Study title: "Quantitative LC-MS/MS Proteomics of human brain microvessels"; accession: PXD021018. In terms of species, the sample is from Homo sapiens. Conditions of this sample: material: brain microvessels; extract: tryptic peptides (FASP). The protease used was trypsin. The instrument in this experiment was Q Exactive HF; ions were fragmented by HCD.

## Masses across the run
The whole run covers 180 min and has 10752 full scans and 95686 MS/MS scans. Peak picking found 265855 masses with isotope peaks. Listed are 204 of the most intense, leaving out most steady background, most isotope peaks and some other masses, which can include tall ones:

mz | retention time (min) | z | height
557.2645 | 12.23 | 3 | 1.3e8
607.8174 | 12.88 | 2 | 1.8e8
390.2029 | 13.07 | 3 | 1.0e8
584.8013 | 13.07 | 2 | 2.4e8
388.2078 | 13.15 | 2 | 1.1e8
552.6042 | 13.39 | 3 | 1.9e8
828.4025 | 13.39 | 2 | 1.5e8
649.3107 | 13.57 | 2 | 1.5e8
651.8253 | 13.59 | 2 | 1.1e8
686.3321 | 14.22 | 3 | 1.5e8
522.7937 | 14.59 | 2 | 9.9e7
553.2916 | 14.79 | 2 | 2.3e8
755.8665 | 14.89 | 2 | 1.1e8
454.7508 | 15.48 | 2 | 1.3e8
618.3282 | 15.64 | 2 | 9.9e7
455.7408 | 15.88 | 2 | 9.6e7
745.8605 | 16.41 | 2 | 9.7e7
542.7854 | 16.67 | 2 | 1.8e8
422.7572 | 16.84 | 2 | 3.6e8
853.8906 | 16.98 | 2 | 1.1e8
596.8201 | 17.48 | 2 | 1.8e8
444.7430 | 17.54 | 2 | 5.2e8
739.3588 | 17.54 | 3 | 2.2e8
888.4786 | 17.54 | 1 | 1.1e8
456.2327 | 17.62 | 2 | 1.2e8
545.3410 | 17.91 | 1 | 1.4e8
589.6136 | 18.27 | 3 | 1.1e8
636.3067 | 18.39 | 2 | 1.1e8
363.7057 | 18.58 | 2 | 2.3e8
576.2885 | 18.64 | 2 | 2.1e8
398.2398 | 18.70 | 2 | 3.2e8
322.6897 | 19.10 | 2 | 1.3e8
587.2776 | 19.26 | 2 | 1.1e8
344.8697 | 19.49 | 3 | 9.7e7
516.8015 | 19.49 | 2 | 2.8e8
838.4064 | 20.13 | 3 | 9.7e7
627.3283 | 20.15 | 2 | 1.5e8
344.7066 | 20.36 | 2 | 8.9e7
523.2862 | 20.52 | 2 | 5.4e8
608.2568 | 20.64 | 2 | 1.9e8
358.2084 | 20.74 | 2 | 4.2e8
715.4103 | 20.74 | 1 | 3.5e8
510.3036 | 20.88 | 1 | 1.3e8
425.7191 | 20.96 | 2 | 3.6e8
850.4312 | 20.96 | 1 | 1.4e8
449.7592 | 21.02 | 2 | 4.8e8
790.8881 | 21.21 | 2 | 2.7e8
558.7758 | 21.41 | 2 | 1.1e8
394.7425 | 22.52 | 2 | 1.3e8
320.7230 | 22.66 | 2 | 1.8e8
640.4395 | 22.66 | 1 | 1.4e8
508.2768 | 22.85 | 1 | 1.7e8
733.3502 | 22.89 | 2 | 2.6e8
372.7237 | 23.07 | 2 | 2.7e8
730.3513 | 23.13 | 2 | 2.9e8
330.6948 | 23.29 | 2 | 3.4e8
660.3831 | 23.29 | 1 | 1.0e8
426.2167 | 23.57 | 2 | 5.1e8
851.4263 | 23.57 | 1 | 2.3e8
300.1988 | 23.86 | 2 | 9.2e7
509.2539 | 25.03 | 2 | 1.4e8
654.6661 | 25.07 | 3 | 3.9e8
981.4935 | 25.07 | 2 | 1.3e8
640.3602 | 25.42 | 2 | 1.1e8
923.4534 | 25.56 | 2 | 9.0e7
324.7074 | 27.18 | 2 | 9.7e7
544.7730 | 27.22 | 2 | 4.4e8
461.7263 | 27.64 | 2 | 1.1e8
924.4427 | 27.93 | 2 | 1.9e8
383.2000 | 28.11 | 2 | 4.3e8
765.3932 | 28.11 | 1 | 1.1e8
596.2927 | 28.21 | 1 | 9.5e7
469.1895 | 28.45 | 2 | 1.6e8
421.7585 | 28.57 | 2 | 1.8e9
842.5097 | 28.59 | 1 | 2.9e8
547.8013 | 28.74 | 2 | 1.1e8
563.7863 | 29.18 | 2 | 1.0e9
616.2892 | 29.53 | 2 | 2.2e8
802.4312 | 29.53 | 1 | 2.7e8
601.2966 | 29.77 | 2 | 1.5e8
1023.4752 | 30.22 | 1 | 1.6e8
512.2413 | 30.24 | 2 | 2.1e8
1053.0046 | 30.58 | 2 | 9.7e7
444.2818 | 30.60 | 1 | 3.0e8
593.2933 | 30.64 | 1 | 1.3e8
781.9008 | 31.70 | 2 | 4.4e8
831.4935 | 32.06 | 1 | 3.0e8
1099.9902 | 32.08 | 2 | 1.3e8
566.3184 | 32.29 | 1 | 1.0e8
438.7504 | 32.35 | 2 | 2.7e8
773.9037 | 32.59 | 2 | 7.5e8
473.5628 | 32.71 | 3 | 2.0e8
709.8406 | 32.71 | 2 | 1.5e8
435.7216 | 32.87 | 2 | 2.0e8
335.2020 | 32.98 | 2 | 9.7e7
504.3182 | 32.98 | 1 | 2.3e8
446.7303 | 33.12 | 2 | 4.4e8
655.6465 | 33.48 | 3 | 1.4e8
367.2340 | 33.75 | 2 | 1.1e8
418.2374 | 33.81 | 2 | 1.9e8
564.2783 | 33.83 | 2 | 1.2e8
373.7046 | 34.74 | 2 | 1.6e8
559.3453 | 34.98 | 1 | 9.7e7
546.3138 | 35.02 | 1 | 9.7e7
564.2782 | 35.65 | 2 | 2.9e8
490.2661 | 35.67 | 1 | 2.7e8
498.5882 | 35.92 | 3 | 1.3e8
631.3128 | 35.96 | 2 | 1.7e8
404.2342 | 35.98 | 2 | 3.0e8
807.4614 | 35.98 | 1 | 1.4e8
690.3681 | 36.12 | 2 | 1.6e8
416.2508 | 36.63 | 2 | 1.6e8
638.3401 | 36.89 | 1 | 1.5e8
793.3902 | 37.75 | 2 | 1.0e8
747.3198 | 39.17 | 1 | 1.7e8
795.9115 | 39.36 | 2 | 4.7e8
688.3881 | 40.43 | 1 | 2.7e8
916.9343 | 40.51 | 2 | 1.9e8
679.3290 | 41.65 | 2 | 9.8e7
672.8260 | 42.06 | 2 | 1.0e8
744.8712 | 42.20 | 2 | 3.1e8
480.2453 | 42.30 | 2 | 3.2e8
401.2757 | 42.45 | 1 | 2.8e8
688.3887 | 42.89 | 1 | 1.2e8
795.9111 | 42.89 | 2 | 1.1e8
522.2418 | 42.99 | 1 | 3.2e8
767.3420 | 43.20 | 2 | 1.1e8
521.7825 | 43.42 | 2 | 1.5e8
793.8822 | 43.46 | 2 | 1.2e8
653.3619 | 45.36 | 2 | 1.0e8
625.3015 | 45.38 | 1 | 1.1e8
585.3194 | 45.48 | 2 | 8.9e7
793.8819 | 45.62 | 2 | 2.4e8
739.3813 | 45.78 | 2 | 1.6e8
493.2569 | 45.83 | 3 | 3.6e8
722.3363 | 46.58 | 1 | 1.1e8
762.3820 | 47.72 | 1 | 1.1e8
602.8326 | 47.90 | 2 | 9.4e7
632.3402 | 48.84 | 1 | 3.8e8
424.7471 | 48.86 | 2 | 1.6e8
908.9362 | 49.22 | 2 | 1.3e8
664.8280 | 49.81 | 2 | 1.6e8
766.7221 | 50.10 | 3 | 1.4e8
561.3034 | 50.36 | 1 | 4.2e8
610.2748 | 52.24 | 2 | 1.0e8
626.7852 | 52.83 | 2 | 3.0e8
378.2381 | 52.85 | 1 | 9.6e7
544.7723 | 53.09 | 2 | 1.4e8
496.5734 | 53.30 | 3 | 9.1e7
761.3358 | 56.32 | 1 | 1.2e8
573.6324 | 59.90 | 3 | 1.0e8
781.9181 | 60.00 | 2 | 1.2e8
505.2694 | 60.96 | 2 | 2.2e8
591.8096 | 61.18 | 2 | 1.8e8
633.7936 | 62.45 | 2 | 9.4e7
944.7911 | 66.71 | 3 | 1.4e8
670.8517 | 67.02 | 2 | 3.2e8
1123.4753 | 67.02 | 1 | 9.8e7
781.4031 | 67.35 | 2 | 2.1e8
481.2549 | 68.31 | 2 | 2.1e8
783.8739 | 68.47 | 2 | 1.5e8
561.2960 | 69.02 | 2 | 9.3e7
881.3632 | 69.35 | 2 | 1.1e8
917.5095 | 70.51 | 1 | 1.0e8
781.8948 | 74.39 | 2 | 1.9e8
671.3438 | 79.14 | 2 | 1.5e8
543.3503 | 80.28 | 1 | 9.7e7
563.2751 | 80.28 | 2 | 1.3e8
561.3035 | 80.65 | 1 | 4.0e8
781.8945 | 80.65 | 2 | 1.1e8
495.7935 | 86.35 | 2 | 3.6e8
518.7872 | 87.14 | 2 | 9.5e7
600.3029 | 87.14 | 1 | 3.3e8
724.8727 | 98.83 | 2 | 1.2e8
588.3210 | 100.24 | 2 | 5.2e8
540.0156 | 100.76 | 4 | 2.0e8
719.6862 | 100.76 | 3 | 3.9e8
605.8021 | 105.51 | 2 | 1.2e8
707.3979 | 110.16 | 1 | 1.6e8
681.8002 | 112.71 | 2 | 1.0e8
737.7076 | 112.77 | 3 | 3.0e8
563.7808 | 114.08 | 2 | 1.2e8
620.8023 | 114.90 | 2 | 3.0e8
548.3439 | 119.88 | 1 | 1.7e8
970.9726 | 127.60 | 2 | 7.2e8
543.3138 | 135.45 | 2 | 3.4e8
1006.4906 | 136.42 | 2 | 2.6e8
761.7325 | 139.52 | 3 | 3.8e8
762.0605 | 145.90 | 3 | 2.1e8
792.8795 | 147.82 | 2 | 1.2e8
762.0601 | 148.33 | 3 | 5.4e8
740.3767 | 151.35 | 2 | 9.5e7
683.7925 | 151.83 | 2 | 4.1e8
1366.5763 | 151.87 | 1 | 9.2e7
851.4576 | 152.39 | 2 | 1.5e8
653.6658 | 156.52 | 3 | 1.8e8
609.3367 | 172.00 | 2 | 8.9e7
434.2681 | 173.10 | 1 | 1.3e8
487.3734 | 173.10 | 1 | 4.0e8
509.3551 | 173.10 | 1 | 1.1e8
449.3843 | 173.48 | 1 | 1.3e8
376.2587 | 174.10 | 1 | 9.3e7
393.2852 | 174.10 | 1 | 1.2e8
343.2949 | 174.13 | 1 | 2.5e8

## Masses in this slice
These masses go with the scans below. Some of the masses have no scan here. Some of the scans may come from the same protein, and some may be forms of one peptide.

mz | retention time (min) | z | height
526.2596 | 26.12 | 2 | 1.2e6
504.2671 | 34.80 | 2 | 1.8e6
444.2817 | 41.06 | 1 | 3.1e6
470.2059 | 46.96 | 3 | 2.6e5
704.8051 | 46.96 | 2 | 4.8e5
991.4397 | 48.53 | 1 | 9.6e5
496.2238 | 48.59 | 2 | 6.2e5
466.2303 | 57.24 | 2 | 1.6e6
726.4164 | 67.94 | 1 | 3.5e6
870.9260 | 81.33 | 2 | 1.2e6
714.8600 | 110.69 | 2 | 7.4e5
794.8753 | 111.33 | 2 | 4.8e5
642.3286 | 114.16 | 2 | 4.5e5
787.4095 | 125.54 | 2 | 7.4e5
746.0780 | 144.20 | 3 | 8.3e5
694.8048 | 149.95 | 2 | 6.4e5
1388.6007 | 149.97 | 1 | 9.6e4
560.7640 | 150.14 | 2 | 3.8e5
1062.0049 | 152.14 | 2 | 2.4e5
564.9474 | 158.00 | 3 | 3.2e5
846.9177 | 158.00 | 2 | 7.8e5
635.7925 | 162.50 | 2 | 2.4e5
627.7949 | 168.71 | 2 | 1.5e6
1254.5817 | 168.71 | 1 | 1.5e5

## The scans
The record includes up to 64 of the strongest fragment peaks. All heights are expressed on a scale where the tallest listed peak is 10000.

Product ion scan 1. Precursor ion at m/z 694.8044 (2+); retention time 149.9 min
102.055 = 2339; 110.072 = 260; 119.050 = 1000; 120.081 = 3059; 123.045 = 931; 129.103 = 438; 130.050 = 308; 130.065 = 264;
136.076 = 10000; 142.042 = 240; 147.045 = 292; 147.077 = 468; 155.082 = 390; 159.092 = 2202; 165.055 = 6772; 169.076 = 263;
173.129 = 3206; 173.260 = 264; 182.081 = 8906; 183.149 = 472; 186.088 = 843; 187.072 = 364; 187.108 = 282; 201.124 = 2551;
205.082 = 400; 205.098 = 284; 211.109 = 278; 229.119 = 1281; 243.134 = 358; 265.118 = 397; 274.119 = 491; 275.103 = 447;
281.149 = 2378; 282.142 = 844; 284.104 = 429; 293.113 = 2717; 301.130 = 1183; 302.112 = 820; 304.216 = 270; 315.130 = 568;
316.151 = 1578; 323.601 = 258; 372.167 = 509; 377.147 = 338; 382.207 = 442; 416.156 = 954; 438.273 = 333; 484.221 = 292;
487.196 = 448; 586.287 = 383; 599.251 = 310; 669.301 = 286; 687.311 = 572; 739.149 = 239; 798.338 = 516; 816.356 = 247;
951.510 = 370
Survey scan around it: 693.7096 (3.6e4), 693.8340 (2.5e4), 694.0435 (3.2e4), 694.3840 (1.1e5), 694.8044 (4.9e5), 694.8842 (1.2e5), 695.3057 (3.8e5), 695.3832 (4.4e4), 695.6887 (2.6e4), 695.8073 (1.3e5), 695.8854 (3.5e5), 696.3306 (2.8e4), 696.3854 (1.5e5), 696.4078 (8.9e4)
Annotated peaks:
m/z 182.081: y1
m/z 281.149: y2
m/z 201.124: b2
m/z 316.151: b3
m/z 687.311: b6
m/z 816.356: b7
m/z 484.221: b4-H2O
m/z 599.251: b5-NH3
m/z 669.301: b6-H2O
m/z 798.338: b7-H2O
m/z 173.129: a2
m/z 186.088: internal NA
m/z 229.119: internal LD
m/z 265.118: internal EY-CO
m/z 274.119: internal DW-CO
m/z 275.103: internal EY-H2O
m/z 293.113: internal EY
m/z 301.130: internal WN
m/z 302.112: internal DW
m/z 315.130: internal NAE
m/z 372.167: internal WNA
m/z 416.156: internal DWN
m/z 487.196: internal DWNA
m/z 102.055: immonium E
m/z 136.076: immonium Y
m/z 159.092: immonium W
Rank 1: SLDWNAEYEVY - 99%
Protein: Neural cell adhesion molecule 1 (NCAM1, P13591)

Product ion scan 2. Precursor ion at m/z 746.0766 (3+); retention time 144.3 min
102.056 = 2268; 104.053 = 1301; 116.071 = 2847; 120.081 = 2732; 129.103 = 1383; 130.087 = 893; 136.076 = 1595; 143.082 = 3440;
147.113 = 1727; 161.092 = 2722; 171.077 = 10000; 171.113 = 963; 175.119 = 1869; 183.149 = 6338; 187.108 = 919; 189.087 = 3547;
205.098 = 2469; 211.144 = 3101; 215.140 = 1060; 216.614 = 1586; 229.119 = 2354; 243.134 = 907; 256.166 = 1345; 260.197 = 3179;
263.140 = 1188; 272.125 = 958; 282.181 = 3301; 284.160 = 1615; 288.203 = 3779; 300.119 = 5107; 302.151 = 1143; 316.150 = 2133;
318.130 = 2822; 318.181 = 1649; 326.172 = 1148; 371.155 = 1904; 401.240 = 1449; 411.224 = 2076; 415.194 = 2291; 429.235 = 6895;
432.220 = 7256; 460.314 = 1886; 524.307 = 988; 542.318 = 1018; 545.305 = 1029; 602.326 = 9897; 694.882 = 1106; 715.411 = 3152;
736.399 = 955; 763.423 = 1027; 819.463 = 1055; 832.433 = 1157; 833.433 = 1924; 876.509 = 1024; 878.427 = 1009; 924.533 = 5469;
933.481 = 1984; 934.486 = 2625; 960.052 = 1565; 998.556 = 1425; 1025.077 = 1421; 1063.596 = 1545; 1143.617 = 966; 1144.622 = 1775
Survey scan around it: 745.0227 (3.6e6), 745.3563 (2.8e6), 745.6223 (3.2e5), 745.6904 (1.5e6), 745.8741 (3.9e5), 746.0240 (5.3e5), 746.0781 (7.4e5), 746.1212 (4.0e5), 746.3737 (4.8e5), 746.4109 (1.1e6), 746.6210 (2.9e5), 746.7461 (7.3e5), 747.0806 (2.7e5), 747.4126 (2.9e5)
Annotated peaks:
m/z 147.113: y1
m/z 260.197: y2
m/z 460.314: y4
m/z 819.463: y15^2
m/z 924.533: y17^2
m/z 960.052: y18^2
m/z 189.087: b2
m/z 318.130: b3
m/z 129.103: y1-H2O
m/z 130.087: y1-NH3
m/z 171.077: b2-H2O
m/z 300.119: b3-H2O
m/z 371.155: b4-H2O
m/z 161.092: a2
m/z 282.181: internal APL
m/z 316.150: internal DTV
m/z 326.172: internal PLD
m/z 411.224: internal Q(+0.98)APL
m/z 429.235: internal LDTV
Rank 1: STQ(+0.98)APLIIRPDSGNPLDTVLK - 90%
Protein: Nicotinamide phosphoribosyltransferase (NAMPT, P43490)

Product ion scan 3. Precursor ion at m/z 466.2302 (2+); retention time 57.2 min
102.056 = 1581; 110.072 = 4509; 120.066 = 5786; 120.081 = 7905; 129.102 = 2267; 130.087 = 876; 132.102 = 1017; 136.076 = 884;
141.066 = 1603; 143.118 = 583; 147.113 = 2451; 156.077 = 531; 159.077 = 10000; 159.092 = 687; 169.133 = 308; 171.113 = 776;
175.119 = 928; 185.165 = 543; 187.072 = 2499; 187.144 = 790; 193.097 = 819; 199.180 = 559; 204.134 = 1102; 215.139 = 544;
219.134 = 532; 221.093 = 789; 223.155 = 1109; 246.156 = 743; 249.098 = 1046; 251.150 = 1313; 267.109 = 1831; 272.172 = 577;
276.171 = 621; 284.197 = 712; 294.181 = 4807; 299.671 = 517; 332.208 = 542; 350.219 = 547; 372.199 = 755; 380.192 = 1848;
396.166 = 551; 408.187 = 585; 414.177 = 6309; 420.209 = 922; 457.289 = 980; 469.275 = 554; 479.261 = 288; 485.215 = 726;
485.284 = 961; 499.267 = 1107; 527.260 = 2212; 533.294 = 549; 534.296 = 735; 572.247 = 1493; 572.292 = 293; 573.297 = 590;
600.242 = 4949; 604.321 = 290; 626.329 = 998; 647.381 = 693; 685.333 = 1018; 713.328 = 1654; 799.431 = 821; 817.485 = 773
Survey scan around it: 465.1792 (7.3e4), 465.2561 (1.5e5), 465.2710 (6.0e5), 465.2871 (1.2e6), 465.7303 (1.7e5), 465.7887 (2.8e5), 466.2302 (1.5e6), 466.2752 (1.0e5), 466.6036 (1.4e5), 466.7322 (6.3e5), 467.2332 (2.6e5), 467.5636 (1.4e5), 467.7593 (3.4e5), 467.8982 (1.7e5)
Annotated peaks:
m/z 120.066: y1
m/z 219.134: y2
m/z 469.275: y4
m/z 187.072: b2
m/z 600.242: b5
m/z 713.328: b6
m/z 102.056: y1-H2O
m/z 159.077: a2
m/z 572.247: a5
m/z 685.333: a6
m/z 223.155: internal HI-CO
m/z 249.098: internal EH-H2O
m/z 251.150: internal HI
m/z 267.109: internal EH
m/z 350.219: internal HIV
m/z 380.192: internal EHI
m/z 396.166: internal FEH-H2O
m/z 414.177: internal FEH
m/z 479.261: internal EHIV
m/z 485.215: internal AFEH
m/z 527.260: internal FEHI
m/z 110.072: immonium H
m/z 120.081: immonium F
Rank 1: DAFEHIVT - 95%
Protein: Nicotinamide phosphoribosyltransferase (NAMPT, P43490)

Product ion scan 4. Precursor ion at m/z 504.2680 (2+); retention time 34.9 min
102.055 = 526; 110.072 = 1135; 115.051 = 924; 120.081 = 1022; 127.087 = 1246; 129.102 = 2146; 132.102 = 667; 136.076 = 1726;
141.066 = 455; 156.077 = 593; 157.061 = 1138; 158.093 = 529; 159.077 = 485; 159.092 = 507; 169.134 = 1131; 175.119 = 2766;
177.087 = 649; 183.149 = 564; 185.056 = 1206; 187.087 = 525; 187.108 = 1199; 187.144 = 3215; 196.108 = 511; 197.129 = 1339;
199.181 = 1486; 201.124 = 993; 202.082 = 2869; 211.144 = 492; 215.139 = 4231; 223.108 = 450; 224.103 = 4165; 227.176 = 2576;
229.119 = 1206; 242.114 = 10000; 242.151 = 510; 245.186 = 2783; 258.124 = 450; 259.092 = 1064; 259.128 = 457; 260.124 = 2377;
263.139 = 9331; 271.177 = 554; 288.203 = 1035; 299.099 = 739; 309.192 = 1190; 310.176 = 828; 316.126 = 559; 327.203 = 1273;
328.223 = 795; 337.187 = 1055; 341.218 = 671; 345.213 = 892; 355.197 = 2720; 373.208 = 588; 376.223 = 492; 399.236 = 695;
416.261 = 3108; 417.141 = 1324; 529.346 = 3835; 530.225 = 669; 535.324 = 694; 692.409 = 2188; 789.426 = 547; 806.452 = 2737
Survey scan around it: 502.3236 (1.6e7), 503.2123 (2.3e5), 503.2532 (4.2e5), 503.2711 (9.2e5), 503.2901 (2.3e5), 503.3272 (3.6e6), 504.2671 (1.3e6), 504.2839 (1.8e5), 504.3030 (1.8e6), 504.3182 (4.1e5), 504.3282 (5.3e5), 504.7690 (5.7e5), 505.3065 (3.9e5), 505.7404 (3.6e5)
Annotated peaks:
m/z 175.119: y1
m/z 288.203: y2
m/z 416.261: y3
m/z 529.346: y4
m/z 692.409: y5
m/z 806.452: y6
m/z 202.082: b2
m/z 316.126: b3
m/z 158.093: y1-NH3
m/z 271.177: y2-NH3
m/z 399.236: y3-NH3
m/z 789.426: y6-NH3
m/z 185.056: b2-NH3
m/z 299.099: b3-NH3
m/z 136.076: immonium Y
Rank 1: SNNYLQIR - 99%
Protein: Neural cell adhesion molecule 1 (NCAM1, P13591)

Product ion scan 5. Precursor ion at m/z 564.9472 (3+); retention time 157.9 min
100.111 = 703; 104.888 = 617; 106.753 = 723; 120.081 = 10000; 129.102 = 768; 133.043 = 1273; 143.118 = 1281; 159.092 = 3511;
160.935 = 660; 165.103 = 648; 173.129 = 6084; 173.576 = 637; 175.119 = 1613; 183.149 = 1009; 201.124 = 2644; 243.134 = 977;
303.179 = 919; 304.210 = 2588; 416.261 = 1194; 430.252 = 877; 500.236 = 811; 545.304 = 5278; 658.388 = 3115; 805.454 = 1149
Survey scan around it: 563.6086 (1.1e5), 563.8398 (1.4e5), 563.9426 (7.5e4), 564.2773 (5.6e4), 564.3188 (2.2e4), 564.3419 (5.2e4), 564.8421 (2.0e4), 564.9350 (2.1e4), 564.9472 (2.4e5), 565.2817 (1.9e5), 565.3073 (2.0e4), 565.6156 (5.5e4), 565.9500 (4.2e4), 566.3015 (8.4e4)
Annotated peaks:
m/z 175.119: y1
m/z 303.179: y2
m/z 416.261: y3
m/z 545.304: y4
m/z 658.388: y5
m/z 805.454: y6
m/z 201.124: b2
m/z 500.236: b5
m/z 173.129: a2
m/z 243.134: internal LE
m/z 120.081: immonium F
m/z 133.043: immonium C(cam)
Rank 1: TVDSPIC(+57.02)DFLELQR - 99%
Protein: Cell cycle and apoptosis regulator protein 2 (CCAR2, Q8N163)

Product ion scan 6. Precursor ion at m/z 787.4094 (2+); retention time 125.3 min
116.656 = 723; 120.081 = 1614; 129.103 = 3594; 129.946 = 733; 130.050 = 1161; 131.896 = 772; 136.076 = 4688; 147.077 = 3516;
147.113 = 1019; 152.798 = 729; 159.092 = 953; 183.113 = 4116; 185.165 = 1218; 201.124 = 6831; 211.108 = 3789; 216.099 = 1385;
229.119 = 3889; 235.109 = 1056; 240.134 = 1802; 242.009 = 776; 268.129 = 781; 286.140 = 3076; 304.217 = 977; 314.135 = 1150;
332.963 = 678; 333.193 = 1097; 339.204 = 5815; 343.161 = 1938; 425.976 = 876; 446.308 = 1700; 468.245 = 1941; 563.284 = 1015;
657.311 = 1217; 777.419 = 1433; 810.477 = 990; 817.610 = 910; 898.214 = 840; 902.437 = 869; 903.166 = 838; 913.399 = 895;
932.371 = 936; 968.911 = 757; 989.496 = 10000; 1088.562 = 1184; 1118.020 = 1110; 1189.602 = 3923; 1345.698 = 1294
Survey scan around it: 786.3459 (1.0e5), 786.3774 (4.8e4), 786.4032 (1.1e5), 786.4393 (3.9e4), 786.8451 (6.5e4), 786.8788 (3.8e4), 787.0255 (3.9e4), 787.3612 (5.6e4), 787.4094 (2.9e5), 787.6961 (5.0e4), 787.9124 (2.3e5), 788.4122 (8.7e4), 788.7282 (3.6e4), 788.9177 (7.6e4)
Annotated peaks:
m/z 147.113: y1
m/z 333.193: y2
m/z 563.284: y4
m/z 777.419: y6
m/z 989.496: y8
m/z 1088.562: y9
m/z 1189.602: y10
m/z 1345.698: y12
m/z 229.119: b2
m/z 286.140: b3
m/z 129.103: y1-H2O
m/z 211.108: b2-H2O
m/z 268.129: b3-H2O
m/z 468.245: b5-H2O
m/z 201.124: a2
m/z 314.135: internal PDT
m/z 657.311: internal PDTITE
m/z 159.092: immonium W
Rank 1: EVGVTVPDTITEWK - 99%
Protein: Alpha-2-macroglobulin (A2M, P01023) (or a close relative)

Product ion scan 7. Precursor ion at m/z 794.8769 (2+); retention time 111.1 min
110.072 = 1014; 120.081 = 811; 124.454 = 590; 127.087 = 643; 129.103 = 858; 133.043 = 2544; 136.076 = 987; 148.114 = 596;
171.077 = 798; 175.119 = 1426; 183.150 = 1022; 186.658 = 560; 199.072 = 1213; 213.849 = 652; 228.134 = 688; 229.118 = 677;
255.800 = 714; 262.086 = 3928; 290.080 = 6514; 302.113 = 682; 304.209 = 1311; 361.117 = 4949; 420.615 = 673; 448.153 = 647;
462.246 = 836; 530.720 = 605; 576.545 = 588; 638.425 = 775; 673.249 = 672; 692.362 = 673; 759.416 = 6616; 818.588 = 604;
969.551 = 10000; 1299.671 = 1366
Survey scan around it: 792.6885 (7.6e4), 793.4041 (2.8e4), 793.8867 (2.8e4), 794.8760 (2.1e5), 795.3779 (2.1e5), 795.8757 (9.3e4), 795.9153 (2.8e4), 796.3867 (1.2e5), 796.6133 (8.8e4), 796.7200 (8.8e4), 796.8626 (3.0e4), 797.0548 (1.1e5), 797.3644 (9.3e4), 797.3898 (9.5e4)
Annotated peaks:
m/z 175.119: y1
m/z 462.246: y3
m/z 759.416: y6
m/z 969.551: y8
m/z 1299.671: y12
m/z 290.080: b2
m/z 361.117: b3
m/z 448.153: b4
m/z 133.043: a1
m/z 262.086: a2
Rank 1: C(+57.02)EASGDPIPSITWR - 99%
Protein: Neural cell adhesion molecule 1 (NCAM1, P13591)

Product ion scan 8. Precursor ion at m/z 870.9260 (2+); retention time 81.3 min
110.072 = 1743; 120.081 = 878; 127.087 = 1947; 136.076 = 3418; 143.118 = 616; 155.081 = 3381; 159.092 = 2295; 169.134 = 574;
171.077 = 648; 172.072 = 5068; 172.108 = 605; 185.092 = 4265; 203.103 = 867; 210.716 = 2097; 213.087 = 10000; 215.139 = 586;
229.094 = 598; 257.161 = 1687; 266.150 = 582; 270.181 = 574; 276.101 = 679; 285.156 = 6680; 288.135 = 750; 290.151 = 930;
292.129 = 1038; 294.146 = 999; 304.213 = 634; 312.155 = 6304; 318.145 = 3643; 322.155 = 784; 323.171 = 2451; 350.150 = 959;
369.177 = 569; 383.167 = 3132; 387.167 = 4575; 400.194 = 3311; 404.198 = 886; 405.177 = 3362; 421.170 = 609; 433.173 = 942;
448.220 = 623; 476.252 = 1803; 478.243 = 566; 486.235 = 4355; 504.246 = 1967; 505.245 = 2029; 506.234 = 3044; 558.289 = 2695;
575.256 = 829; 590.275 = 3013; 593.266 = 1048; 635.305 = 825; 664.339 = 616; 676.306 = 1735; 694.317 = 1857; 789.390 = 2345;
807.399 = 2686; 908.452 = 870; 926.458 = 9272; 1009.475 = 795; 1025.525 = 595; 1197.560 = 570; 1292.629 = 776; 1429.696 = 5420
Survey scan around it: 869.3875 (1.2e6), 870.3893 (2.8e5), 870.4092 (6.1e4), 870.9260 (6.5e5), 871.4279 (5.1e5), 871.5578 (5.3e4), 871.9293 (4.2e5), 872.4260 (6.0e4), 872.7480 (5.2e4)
Annotated peaks:
m/z 558.289: y5
m/z 926.458: y9
m/z 1025.525: y10
m/z 1429.696: y14
m/z 213.087: b2
m/z 312.155: b3
m/z 215.139: y2-H2O
m/z 908.452: y9-H2O
m/z 294.146: b3-H2O
m/z 448.220: b5-H2O
m/z 185.092: a2
m/z 318.145: internal PGY
m/z 369.177: internal PAAE
m/z 405.177: internal PGYS
m/z 504.246: internal PGYSV
m/z 506.234: internal PAAEH
m/z 593.266: internal PAAEHS
m/z 110.072: immonium H
m/z 136.076: immonium Y
Rank 1: DPVPGYSVPAAEHSTIT - 90%
Protein: Nicotinamide phosphoribosyltransferase (NAMPT, P43490)

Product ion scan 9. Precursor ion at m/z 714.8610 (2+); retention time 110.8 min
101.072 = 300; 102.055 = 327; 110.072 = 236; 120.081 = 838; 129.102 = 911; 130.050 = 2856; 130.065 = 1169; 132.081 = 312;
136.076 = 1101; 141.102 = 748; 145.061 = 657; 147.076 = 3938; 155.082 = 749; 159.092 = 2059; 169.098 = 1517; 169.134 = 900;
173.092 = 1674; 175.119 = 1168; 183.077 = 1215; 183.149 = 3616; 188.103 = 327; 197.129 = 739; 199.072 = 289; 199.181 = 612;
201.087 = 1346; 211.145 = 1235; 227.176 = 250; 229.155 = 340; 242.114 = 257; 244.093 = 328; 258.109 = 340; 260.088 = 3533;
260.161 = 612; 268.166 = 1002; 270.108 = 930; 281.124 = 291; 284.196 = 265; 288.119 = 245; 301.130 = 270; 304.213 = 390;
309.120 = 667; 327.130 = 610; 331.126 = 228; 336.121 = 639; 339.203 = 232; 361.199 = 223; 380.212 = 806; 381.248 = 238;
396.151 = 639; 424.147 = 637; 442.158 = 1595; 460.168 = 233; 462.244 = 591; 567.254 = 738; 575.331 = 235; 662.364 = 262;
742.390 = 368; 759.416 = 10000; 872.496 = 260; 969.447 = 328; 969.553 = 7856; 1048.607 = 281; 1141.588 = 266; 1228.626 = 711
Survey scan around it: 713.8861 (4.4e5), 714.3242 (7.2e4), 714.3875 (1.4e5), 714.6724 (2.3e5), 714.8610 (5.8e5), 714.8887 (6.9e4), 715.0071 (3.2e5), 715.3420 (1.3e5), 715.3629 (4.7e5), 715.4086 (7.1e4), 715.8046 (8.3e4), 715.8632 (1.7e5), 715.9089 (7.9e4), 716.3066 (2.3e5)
Relative to scan 7, this peptide measures about 160.03 Da lighter. Shared peaks include scan 7's y1, y3, y6 and y8. Moved by the same mass: scan 7's b3 to 201.087 (b2 here), b4 to 288.119 (b3 here).
Annotated peaks:
m/z 175.119: y1
m/z 361.199: y2
m/z 462.244: y3
m/z 575.331: y4
m/z 662.364: y5
m/z 759.416: y6
m/z 380.212: y6^2
m/z 872.496: y7
m/z 969.553: y8
m/z 1228.626: y11
m/z 201.087: b2
m/z 288.119: b3
m/z 460.168: b5
m/z 742.390: y6-NH3
m/z 183.077: b2-H2O
m/z 270.108: b3-H2O
m/z 327.130: b4-H2O
m/z 442.158: b5-H2O
m/z 102.055: a1
m/z 173.092: a2
m/z 145.061: internal SG
m/z 183.149: internal PI-CO
m/z 211.145: internal PI
m/z 260.088: internal SGD
m/z 331.126: internal ASGD
m/z 159.092: immonium W
Rank 1: EASGDPIPSITWR - 99%
Protein: Neural cell adhesion molecule 1 (NCAM1, P13591)

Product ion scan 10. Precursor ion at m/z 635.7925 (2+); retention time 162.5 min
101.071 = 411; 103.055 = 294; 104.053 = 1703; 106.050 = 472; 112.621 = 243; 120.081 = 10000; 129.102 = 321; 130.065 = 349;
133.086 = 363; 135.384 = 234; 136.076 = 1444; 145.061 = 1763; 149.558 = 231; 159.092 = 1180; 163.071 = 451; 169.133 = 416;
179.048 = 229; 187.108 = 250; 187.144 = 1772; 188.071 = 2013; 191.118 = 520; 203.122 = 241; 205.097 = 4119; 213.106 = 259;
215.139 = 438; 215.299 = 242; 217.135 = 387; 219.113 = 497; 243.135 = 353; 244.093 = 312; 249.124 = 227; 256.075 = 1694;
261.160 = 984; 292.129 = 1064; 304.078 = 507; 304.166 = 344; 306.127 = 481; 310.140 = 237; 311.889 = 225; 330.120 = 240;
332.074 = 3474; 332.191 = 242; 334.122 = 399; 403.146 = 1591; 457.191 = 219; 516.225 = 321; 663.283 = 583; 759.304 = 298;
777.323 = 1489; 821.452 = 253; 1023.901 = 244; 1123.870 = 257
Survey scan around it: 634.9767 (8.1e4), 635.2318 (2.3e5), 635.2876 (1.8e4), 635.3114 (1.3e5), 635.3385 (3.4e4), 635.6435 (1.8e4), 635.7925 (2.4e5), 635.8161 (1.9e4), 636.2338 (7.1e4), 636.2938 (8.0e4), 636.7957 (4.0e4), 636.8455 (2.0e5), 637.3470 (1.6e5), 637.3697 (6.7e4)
Annotated peaks:
m/z 106.050: y1
m/z 163.071: y2
m/z 310.140: y3
m/z 334.122: b2
m/z 663.283: b5
m/z 777.323: b6
m/z 145.061: y2-H2O
m/z 292.129: y3-H2O
m/z 403.146: b3-H2O
m/z 516.225: b4-H2O
m/z 306.127: a2
m/z 191.118: internal AF-CO
m/z 205.097: internal FG
m/z 215.139: internal IE-CO
m/z 219.113: internal AF
m/z 243.135: internal IE
m/z 244.093: internal EN
m/z 104.053: immonium M
m/z 120.081: immonium F
m/z 159.092: immonium W
Rank 1: M(+15.99)WSIENIAFGS - 90%; else MW(+15.99)SIENIAFGS - 10%
These differ only in where the modification sits.
Protein: Nicotinamide phosphoribosyltransferase (NAMPT, P43490)

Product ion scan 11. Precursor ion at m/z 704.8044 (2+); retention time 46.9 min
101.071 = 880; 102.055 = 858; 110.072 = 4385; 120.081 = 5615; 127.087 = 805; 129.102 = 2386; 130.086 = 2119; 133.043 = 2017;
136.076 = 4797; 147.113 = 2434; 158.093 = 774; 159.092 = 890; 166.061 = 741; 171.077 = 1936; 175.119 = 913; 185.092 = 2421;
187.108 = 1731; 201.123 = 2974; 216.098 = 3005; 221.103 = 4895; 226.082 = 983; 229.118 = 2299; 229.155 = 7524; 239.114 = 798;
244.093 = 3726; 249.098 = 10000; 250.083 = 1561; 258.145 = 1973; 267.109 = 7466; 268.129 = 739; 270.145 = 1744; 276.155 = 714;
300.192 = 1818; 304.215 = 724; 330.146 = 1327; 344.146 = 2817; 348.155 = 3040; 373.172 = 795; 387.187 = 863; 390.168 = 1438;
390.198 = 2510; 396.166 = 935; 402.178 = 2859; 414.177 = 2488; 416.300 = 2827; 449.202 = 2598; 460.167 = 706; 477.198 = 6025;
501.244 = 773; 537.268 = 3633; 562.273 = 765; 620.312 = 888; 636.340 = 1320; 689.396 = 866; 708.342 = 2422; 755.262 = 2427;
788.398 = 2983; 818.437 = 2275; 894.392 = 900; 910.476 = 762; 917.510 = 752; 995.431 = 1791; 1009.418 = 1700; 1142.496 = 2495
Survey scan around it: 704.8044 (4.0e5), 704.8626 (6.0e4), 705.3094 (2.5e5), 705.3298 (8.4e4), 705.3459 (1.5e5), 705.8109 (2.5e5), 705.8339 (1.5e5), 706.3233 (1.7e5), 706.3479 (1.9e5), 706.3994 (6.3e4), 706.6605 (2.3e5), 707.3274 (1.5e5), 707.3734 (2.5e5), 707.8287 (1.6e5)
Annotated peaks:
m/z 147.113: y1
m/z 276.155: y2
m/z 390.198: y3
m/z 537.268: y4
m/z 636.340: y5
m/z 995.431: y8
m/z 1142.496: y9
m/z 267.109: b2
m/z 414.177: b3
m/z 129.102: y1-H2O
m/z 130.086: y1-NH3
m/z 258.145: y2-H2O
m/z 373.172: y3-NH3
m/z 249.098: b2-H2O
m/z 396.166: b3-H2O
m/z 755.262: b6-H2O
m/z 102.055: a1
m/z 239.114: a2
m/z 477.198: internal DDVF
m/z 110.072: immonium H
m/z 120.081: immonium F
Rank 1: EHFQ(+0.98)DDVFNEK - 95%
Protein: Nicotinamide phosphoribosyltransferase (NAMPT, P43490)

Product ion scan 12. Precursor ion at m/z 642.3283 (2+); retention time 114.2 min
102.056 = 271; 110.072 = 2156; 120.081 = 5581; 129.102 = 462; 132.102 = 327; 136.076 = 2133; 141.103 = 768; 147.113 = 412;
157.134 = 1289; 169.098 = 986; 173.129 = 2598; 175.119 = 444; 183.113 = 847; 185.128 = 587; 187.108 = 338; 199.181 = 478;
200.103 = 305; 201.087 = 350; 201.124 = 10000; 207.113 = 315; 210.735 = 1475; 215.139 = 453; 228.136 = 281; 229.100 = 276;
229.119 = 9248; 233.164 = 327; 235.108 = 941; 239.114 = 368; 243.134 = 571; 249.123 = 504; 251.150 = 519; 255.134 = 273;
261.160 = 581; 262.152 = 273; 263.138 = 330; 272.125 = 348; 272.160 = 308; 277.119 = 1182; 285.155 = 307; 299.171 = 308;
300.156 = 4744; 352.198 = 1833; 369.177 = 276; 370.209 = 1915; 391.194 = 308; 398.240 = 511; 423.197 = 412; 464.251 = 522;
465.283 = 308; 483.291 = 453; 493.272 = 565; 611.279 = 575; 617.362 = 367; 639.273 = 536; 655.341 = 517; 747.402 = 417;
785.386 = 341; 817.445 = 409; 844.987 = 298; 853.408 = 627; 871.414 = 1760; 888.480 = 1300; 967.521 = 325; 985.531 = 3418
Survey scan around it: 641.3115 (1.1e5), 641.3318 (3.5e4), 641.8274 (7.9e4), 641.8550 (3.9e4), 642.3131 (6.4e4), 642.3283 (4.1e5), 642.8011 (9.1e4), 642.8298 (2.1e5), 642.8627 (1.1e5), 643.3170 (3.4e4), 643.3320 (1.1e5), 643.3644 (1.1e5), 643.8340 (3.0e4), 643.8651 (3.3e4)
Annotated peaks:
m/z 132.102: y1
m/z 370.209: y3
m/z 483.291: y4
m/z 655.341: y6
m/z 871.414: y8
m/z 229.119: b2
m/z 300.156: b3
m/z 215.139: y2-H2O
m/z 352.198: y3-H2O
m/z 465.283: y4-H2O
m/z 853.408: y8-H2O
m/z 201.124: a2
m/z 272.160: a3
m/z 157.134: internal LA-CO
m/z 185.128: internal LA
m/z 239.114: internal HT
m/z 251.150: internal IH
m/z 423.197: internal GDIH
m/z 102.056: immonium E
m/z 110.072: immonium H
Rank 1: DLALSEGDIHTL - 99%
Protein: Integrin alpha-V (ITGAV, P06756)

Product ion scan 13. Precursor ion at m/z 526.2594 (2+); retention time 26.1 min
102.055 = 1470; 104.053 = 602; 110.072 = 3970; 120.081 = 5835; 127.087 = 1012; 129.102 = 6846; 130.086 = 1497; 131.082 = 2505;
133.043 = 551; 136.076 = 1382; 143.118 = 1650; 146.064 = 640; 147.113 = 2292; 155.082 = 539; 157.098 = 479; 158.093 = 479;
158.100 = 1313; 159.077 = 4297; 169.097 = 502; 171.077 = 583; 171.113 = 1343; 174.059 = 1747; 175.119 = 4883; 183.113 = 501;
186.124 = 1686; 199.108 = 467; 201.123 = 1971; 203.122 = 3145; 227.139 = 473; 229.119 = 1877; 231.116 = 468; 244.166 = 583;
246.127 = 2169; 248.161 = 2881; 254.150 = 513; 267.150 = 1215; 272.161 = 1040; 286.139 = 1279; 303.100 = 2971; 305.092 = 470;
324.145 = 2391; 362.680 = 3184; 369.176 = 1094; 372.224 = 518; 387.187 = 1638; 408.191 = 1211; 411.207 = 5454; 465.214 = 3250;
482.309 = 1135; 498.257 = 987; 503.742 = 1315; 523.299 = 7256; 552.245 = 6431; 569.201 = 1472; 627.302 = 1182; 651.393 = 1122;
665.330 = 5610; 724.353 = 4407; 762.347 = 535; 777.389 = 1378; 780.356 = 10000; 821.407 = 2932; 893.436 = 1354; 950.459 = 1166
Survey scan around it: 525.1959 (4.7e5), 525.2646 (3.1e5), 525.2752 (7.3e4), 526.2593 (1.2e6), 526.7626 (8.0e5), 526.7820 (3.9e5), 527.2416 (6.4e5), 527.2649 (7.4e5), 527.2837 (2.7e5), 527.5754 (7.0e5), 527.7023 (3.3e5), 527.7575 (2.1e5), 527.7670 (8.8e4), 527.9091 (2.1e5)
Annotated peaks:
m/z 147.113: y1
m/z 248.161: y2
m/z 408.191: y3
m/z 465.214: y4
m/z 552.245: y5
m/z 665.330: y6
m/z 780.356: y7
m/z 893.436: y8
m/z 950.459: y9
m/z 159.077: b2
m/z 272.161: b3
m/z 387.187: b4
m/z 129.102: y1-H2O
m/z 130.086: y1-NH3
m/z 762.347: y7-H2O
m/z 254.150: b3-H2O
m/z 369.176: b4-H2O
m/z 131.082: a2
m/z 244.166: a3
m/z 286.139: internal GID
m/z 305.092: internal SGC(+57.02)
m/z 133.043: immonium C(cam)
Rank 1: TGIDLSGC(+57.02)TK - 99%
Protein: Cell cycle and apoptosis regulator protein 2 (CCAR2, Q8N163)

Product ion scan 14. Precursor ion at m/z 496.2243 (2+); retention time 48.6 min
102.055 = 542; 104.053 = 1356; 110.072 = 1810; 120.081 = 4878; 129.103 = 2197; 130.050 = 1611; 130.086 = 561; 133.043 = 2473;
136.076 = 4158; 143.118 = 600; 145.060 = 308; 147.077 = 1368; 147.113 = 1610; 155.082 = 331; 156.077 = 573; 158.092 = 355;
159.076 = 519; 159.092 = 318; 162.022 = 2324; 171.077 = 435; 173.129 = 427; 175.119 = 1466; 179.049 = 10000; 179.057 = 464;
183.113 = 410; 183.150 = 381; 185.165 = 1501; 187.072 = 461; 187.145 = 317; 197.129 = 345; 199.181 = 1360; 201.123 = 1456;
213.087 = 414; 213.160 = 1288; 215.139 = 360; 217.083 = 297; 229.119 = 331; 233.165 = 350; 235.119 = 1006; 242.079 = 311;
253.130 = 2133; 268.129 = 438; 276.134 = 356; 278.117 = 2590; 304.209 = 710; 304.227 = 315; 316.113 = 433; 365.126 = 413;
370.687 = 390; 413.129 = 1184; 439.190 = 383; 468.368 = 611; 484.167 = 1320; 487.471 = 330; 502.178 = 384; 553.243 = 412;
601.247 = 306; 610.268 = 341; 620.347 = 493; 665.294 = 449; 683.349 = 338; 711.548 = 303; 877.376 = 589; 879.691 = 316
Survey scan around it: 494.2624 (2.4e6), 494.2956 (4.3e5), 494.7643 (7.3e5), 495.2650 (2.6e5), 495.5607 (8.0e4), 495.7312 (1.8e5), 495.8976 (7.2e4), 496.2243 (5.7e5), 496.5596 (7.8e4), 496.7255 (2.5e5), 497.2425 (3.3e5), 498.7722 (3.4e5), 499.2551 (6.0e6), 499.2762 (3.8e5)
Annotated peaks:
m/z 179.049: y1
m/z 278.117: y2
m/z 187.072: b2
m/z 316.113: b3
m/z 502.178: b5
m/z 601.247: b6
m/z 413.129: b4-H2O
m/z 484.167: b5-H2O
m/z 102.055: a1
m/z 159.076: a2
m/z 133.043: immonium C(cam)
Rank 1: EGEDAVIVC(+57.02) - 99%
Protein: Neural cell adhesion molecule 1 (NCAM1, P13591)

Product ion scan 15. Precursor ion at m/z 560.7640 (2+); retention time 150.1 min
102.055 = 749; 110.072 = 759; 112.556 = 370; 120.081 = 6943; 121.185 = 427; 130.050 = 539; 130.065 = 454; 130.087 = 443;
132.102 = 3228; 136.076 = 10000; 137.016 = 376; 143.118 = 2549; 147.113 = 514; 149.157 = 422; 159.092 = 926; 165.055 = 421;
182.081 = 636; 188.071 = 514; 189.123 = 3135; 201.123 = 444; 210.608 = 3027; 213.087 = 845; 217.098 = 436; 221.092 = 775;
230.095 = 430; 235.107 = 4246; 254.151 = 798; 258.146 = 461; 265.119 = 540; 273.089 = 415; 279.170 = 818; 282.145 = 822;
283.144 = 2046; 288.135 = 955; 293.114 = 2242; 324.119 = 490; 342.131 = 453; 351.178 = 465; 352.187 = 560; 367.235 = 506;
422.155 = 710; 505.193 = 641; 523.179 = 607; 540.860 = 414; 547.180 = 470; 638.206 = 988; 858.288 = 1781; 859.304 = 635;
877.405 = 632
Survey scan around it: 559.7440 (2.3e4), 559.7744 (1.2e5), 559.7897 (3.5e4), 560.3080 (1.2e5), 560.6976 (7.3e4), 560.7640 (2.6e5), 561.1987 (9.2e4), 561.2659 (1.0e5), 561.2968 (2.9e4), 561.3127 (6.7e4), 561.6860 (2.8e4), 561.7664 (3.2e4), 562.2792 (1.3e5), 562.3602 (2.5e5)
Annotated peaks:
m/z 132.102: y1
m/z 189.123: y2
m/z 352.187: y3
m/z 293.114: b2
m/z 422.155: b3
m/z 505.193: b4-H2O
m/z 265.119: a2
m/z 201.123: internal TV
m/z 221.092: internal YG
m/z 102.055: immonium E
m/z 120.081: immonium F
m/z 136.076: immonium Y
Rank 1: YEETVFYGL - 98%
Protein: Nicotinamide phosphoribosyltransferase (NAMPT, P43490)

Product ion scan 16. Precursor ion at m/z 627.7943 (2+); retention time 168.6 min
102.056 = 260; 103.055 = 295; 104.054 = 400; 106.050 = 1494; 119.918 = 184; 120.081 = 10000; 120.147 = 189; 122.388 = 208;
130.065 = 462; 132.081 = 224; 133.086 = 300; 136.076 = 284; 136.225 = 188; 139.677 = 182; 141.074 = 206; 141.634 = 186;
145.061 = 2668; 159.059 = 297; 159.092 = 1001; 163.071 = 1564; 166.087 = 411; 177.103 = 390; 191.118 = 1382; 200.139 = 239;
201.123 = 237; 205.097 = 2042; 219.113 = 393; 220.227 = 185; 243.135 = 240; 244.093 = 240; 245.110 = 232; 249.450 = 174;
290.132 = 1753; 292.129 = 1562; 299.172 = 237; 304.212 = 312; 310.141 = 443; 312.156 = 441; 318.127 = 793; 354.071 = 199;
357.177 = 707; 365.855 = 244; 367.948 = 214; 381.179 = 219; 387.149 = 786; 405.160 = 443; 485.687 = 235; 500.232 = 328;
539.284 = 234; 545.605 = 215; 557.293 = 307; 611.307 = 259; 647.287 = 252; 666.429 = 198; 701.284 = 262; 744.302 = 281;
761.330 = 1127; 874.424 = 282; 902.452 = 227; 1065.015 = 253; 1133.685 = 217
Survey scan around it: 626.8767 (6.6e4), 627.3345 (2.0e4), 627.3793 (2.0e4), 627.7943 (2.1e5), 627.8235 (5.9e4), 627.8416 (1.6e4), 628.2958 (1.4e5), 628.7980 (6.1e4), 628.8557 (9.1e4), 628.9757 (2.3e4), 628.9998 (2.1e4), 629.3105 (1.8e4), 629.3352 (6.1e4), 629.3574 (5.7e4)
Relative to scan 10, the neutral mass is about 16.00 Da lighter. Recurring here: that scan's y1, y2 and y3. Shifted by that mass: scan 10's b2 to 318.127, b5 to 647.287, b6 to 761.330.
Annotated peaks:
m/z 106.050: y1
m/z 163.071: y2
m/z 310.141: y3
m/z 381.179: y4
m/z 318.127: b2
m/z 405.160: b3
m/z 647.287: b5
m/z 761.330: b6
m/z 874.424: b7
m/z 145.061: y2-H2O
m/z 292.129: y3-H2O
m/z 387.149: b3-H2O
m/z 500.232: b4-H2O
m/z 744.302: b6-NH3
m/z 290.132: a2
m/z 177.103: internal FG-CO
m/z 191.118: internal AF-CO
m/z 201.123: internal SI
m/z 205.097: internal FG
m/z 219.113: internal AF
m/z 243.135: internal IE
m/z 244.093: internal EN
m/z 299.172: internal NIA
m/z 357.177: internal IEN
m/z 102.056: immonium E
m/z 104.054: immonium M
m/z 120.081: immonium F
m/z 159.092: immonium W
Rank 1: MWSIENIAFGS - 99%
Protein: Nicotinamide phosphoribosyltransferase (NAMPT, P43490)

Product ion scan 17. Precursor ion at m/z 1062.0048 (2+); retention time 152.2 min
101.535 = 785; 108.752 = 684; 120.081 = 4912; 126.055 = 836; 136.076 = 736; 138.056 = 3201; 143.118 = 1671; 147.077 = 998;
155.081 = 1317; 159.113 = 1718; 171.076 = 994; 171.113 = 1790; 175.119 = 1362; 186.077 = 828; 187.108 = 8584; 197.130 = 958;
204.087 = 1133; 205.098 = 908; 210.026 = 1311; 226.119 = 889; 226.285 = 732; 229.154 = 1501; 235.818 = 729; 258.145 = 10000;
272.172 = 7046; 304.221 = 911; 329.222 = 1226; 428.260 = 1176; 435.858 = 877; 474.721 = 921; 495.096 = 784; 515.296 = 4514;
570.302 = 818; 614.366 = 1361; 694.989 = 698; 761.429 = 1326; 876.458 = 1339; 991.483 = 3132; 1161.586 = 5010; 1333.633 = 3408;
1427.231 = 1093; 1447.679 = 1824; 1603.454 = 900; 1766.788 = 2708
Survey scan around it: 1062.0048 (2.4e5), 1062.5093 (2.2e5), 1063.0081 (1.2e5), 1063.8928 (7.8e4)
Annotated peaks:
m/z 175.119: y1
m/z 272.172: y2
m/z 428.260: y4
m/z 515.296: y5
m/z 614.366: y6
m/z 761.429: y7
m/z 876.458: y8
m/z 991.483: y9
m/z 1161.586: y11
m/z 1333.633: y13
m/z 1447.679: y14
m/z 1766.788: y17
m/z 187.108: b2
m/z 258.145: b3
m/z 159.113: a2
m/z 143.118: internal VA-CO
m/z 171.113: internal VA
m/z 197.130: internal VP
m/z 120.081: immonium F
Rank 1: SVAVGDFNGDGIDDFVSGVPR - 99%
Protein: Integrin alpha-V (ITGAV, P06756)

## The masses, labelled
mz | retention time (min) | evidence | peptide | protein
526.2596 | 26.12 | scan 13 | TGIDLSGC(+57.02)TK | CCAR2
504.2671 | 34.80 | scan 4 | SNNYLQIR | NCAM1
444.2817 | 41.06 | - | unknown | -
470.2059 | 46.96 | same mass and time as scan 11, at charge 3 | EHFQ(+0.98)DDVFNEK | NAMPT
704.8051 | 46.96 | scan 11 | EHFQ(+0.98)DDVFNEK | NAMPT
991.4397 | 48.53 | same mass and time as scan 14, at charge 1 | EGEDAVIVC(+57.02) | NCAM1
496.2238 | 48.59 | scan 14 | EGEDAVIVC(+57.02) | NCAM1
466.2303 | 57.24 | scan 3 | DAFEHIVT | NAMPT
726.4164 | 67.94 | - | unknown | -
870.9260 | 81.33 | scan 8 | DPVPGYSVPAAEHSTIT | NAMPT
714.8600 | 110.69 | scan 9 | EASGDPIPSITWR | NCAM1
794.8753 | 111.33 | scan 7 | C(+57.02)EASGDPIPSITWR | NCAM1
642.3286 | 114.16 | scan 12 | DLALSEGDIHTL | ITGAV
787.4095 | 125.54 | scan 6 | EVGVTVPDTITEWK | A2M (or a close relative)
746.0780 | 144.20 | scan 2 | STQ(+0.98)APLIIRPDSGNPLDTVLK | NAMPT
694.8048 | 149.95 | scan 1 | SLDWNAEYEVY | NCAM1
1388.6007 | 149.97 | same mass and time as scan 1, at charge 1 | SLDWNAEYEVY | NCAM1
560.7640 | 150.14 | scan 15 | YEETVFYGL | NAMPT
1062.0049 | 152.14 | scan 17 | SVAVGDFNGDGIDDFVSGVPR | ITGAV
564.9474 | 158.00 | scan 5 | TVDSPIC(+57.02)DFLELQR | CCAR2
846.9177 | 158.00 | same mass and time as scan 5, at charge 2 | TVDSPIC(+57.02)DFLELQR | CCAR2
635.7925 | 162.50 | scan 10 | M(+15.99)WSIENIAFGS (site uncertain) | NAMPT
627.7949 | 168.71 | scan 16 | MWSIENIAFGS | NAMPT
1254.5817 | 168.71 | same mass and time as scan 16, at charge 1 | MWSIENIAFGS | NAMPT

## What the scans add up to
- Scans 1, 4, 7, 9 and 14: 5 peptides of Neural cell adhesion molecule 1 (NCAM1, P13591). These scans cover residues 131-139, 170-177, 329-342 and 673-683 of its 858 residues.
- Scans 2, 3, 8, 10, 11, 15 and 16: 6 peptides of Nicotinamide phosphoribosyltransferase (NAMPT, P43490). These scans cover residues 54-62, 89-99, 235-251, 260-267, 303-323 and 372-382 of its 491 residues.
- Scans 5 and 13: 2 peptides of Cell cycle and apoptosis regulator protein 2 (CCAR2, Q8N163). These scans cover residues 232-245 and 392-401 of its 923 residues.
- Scans 12 and 17: 2 peptides of Integrin alpha-V (ITGAV, P06756). These scans cover residues 255-275 and 891-902 of its 1048 residues.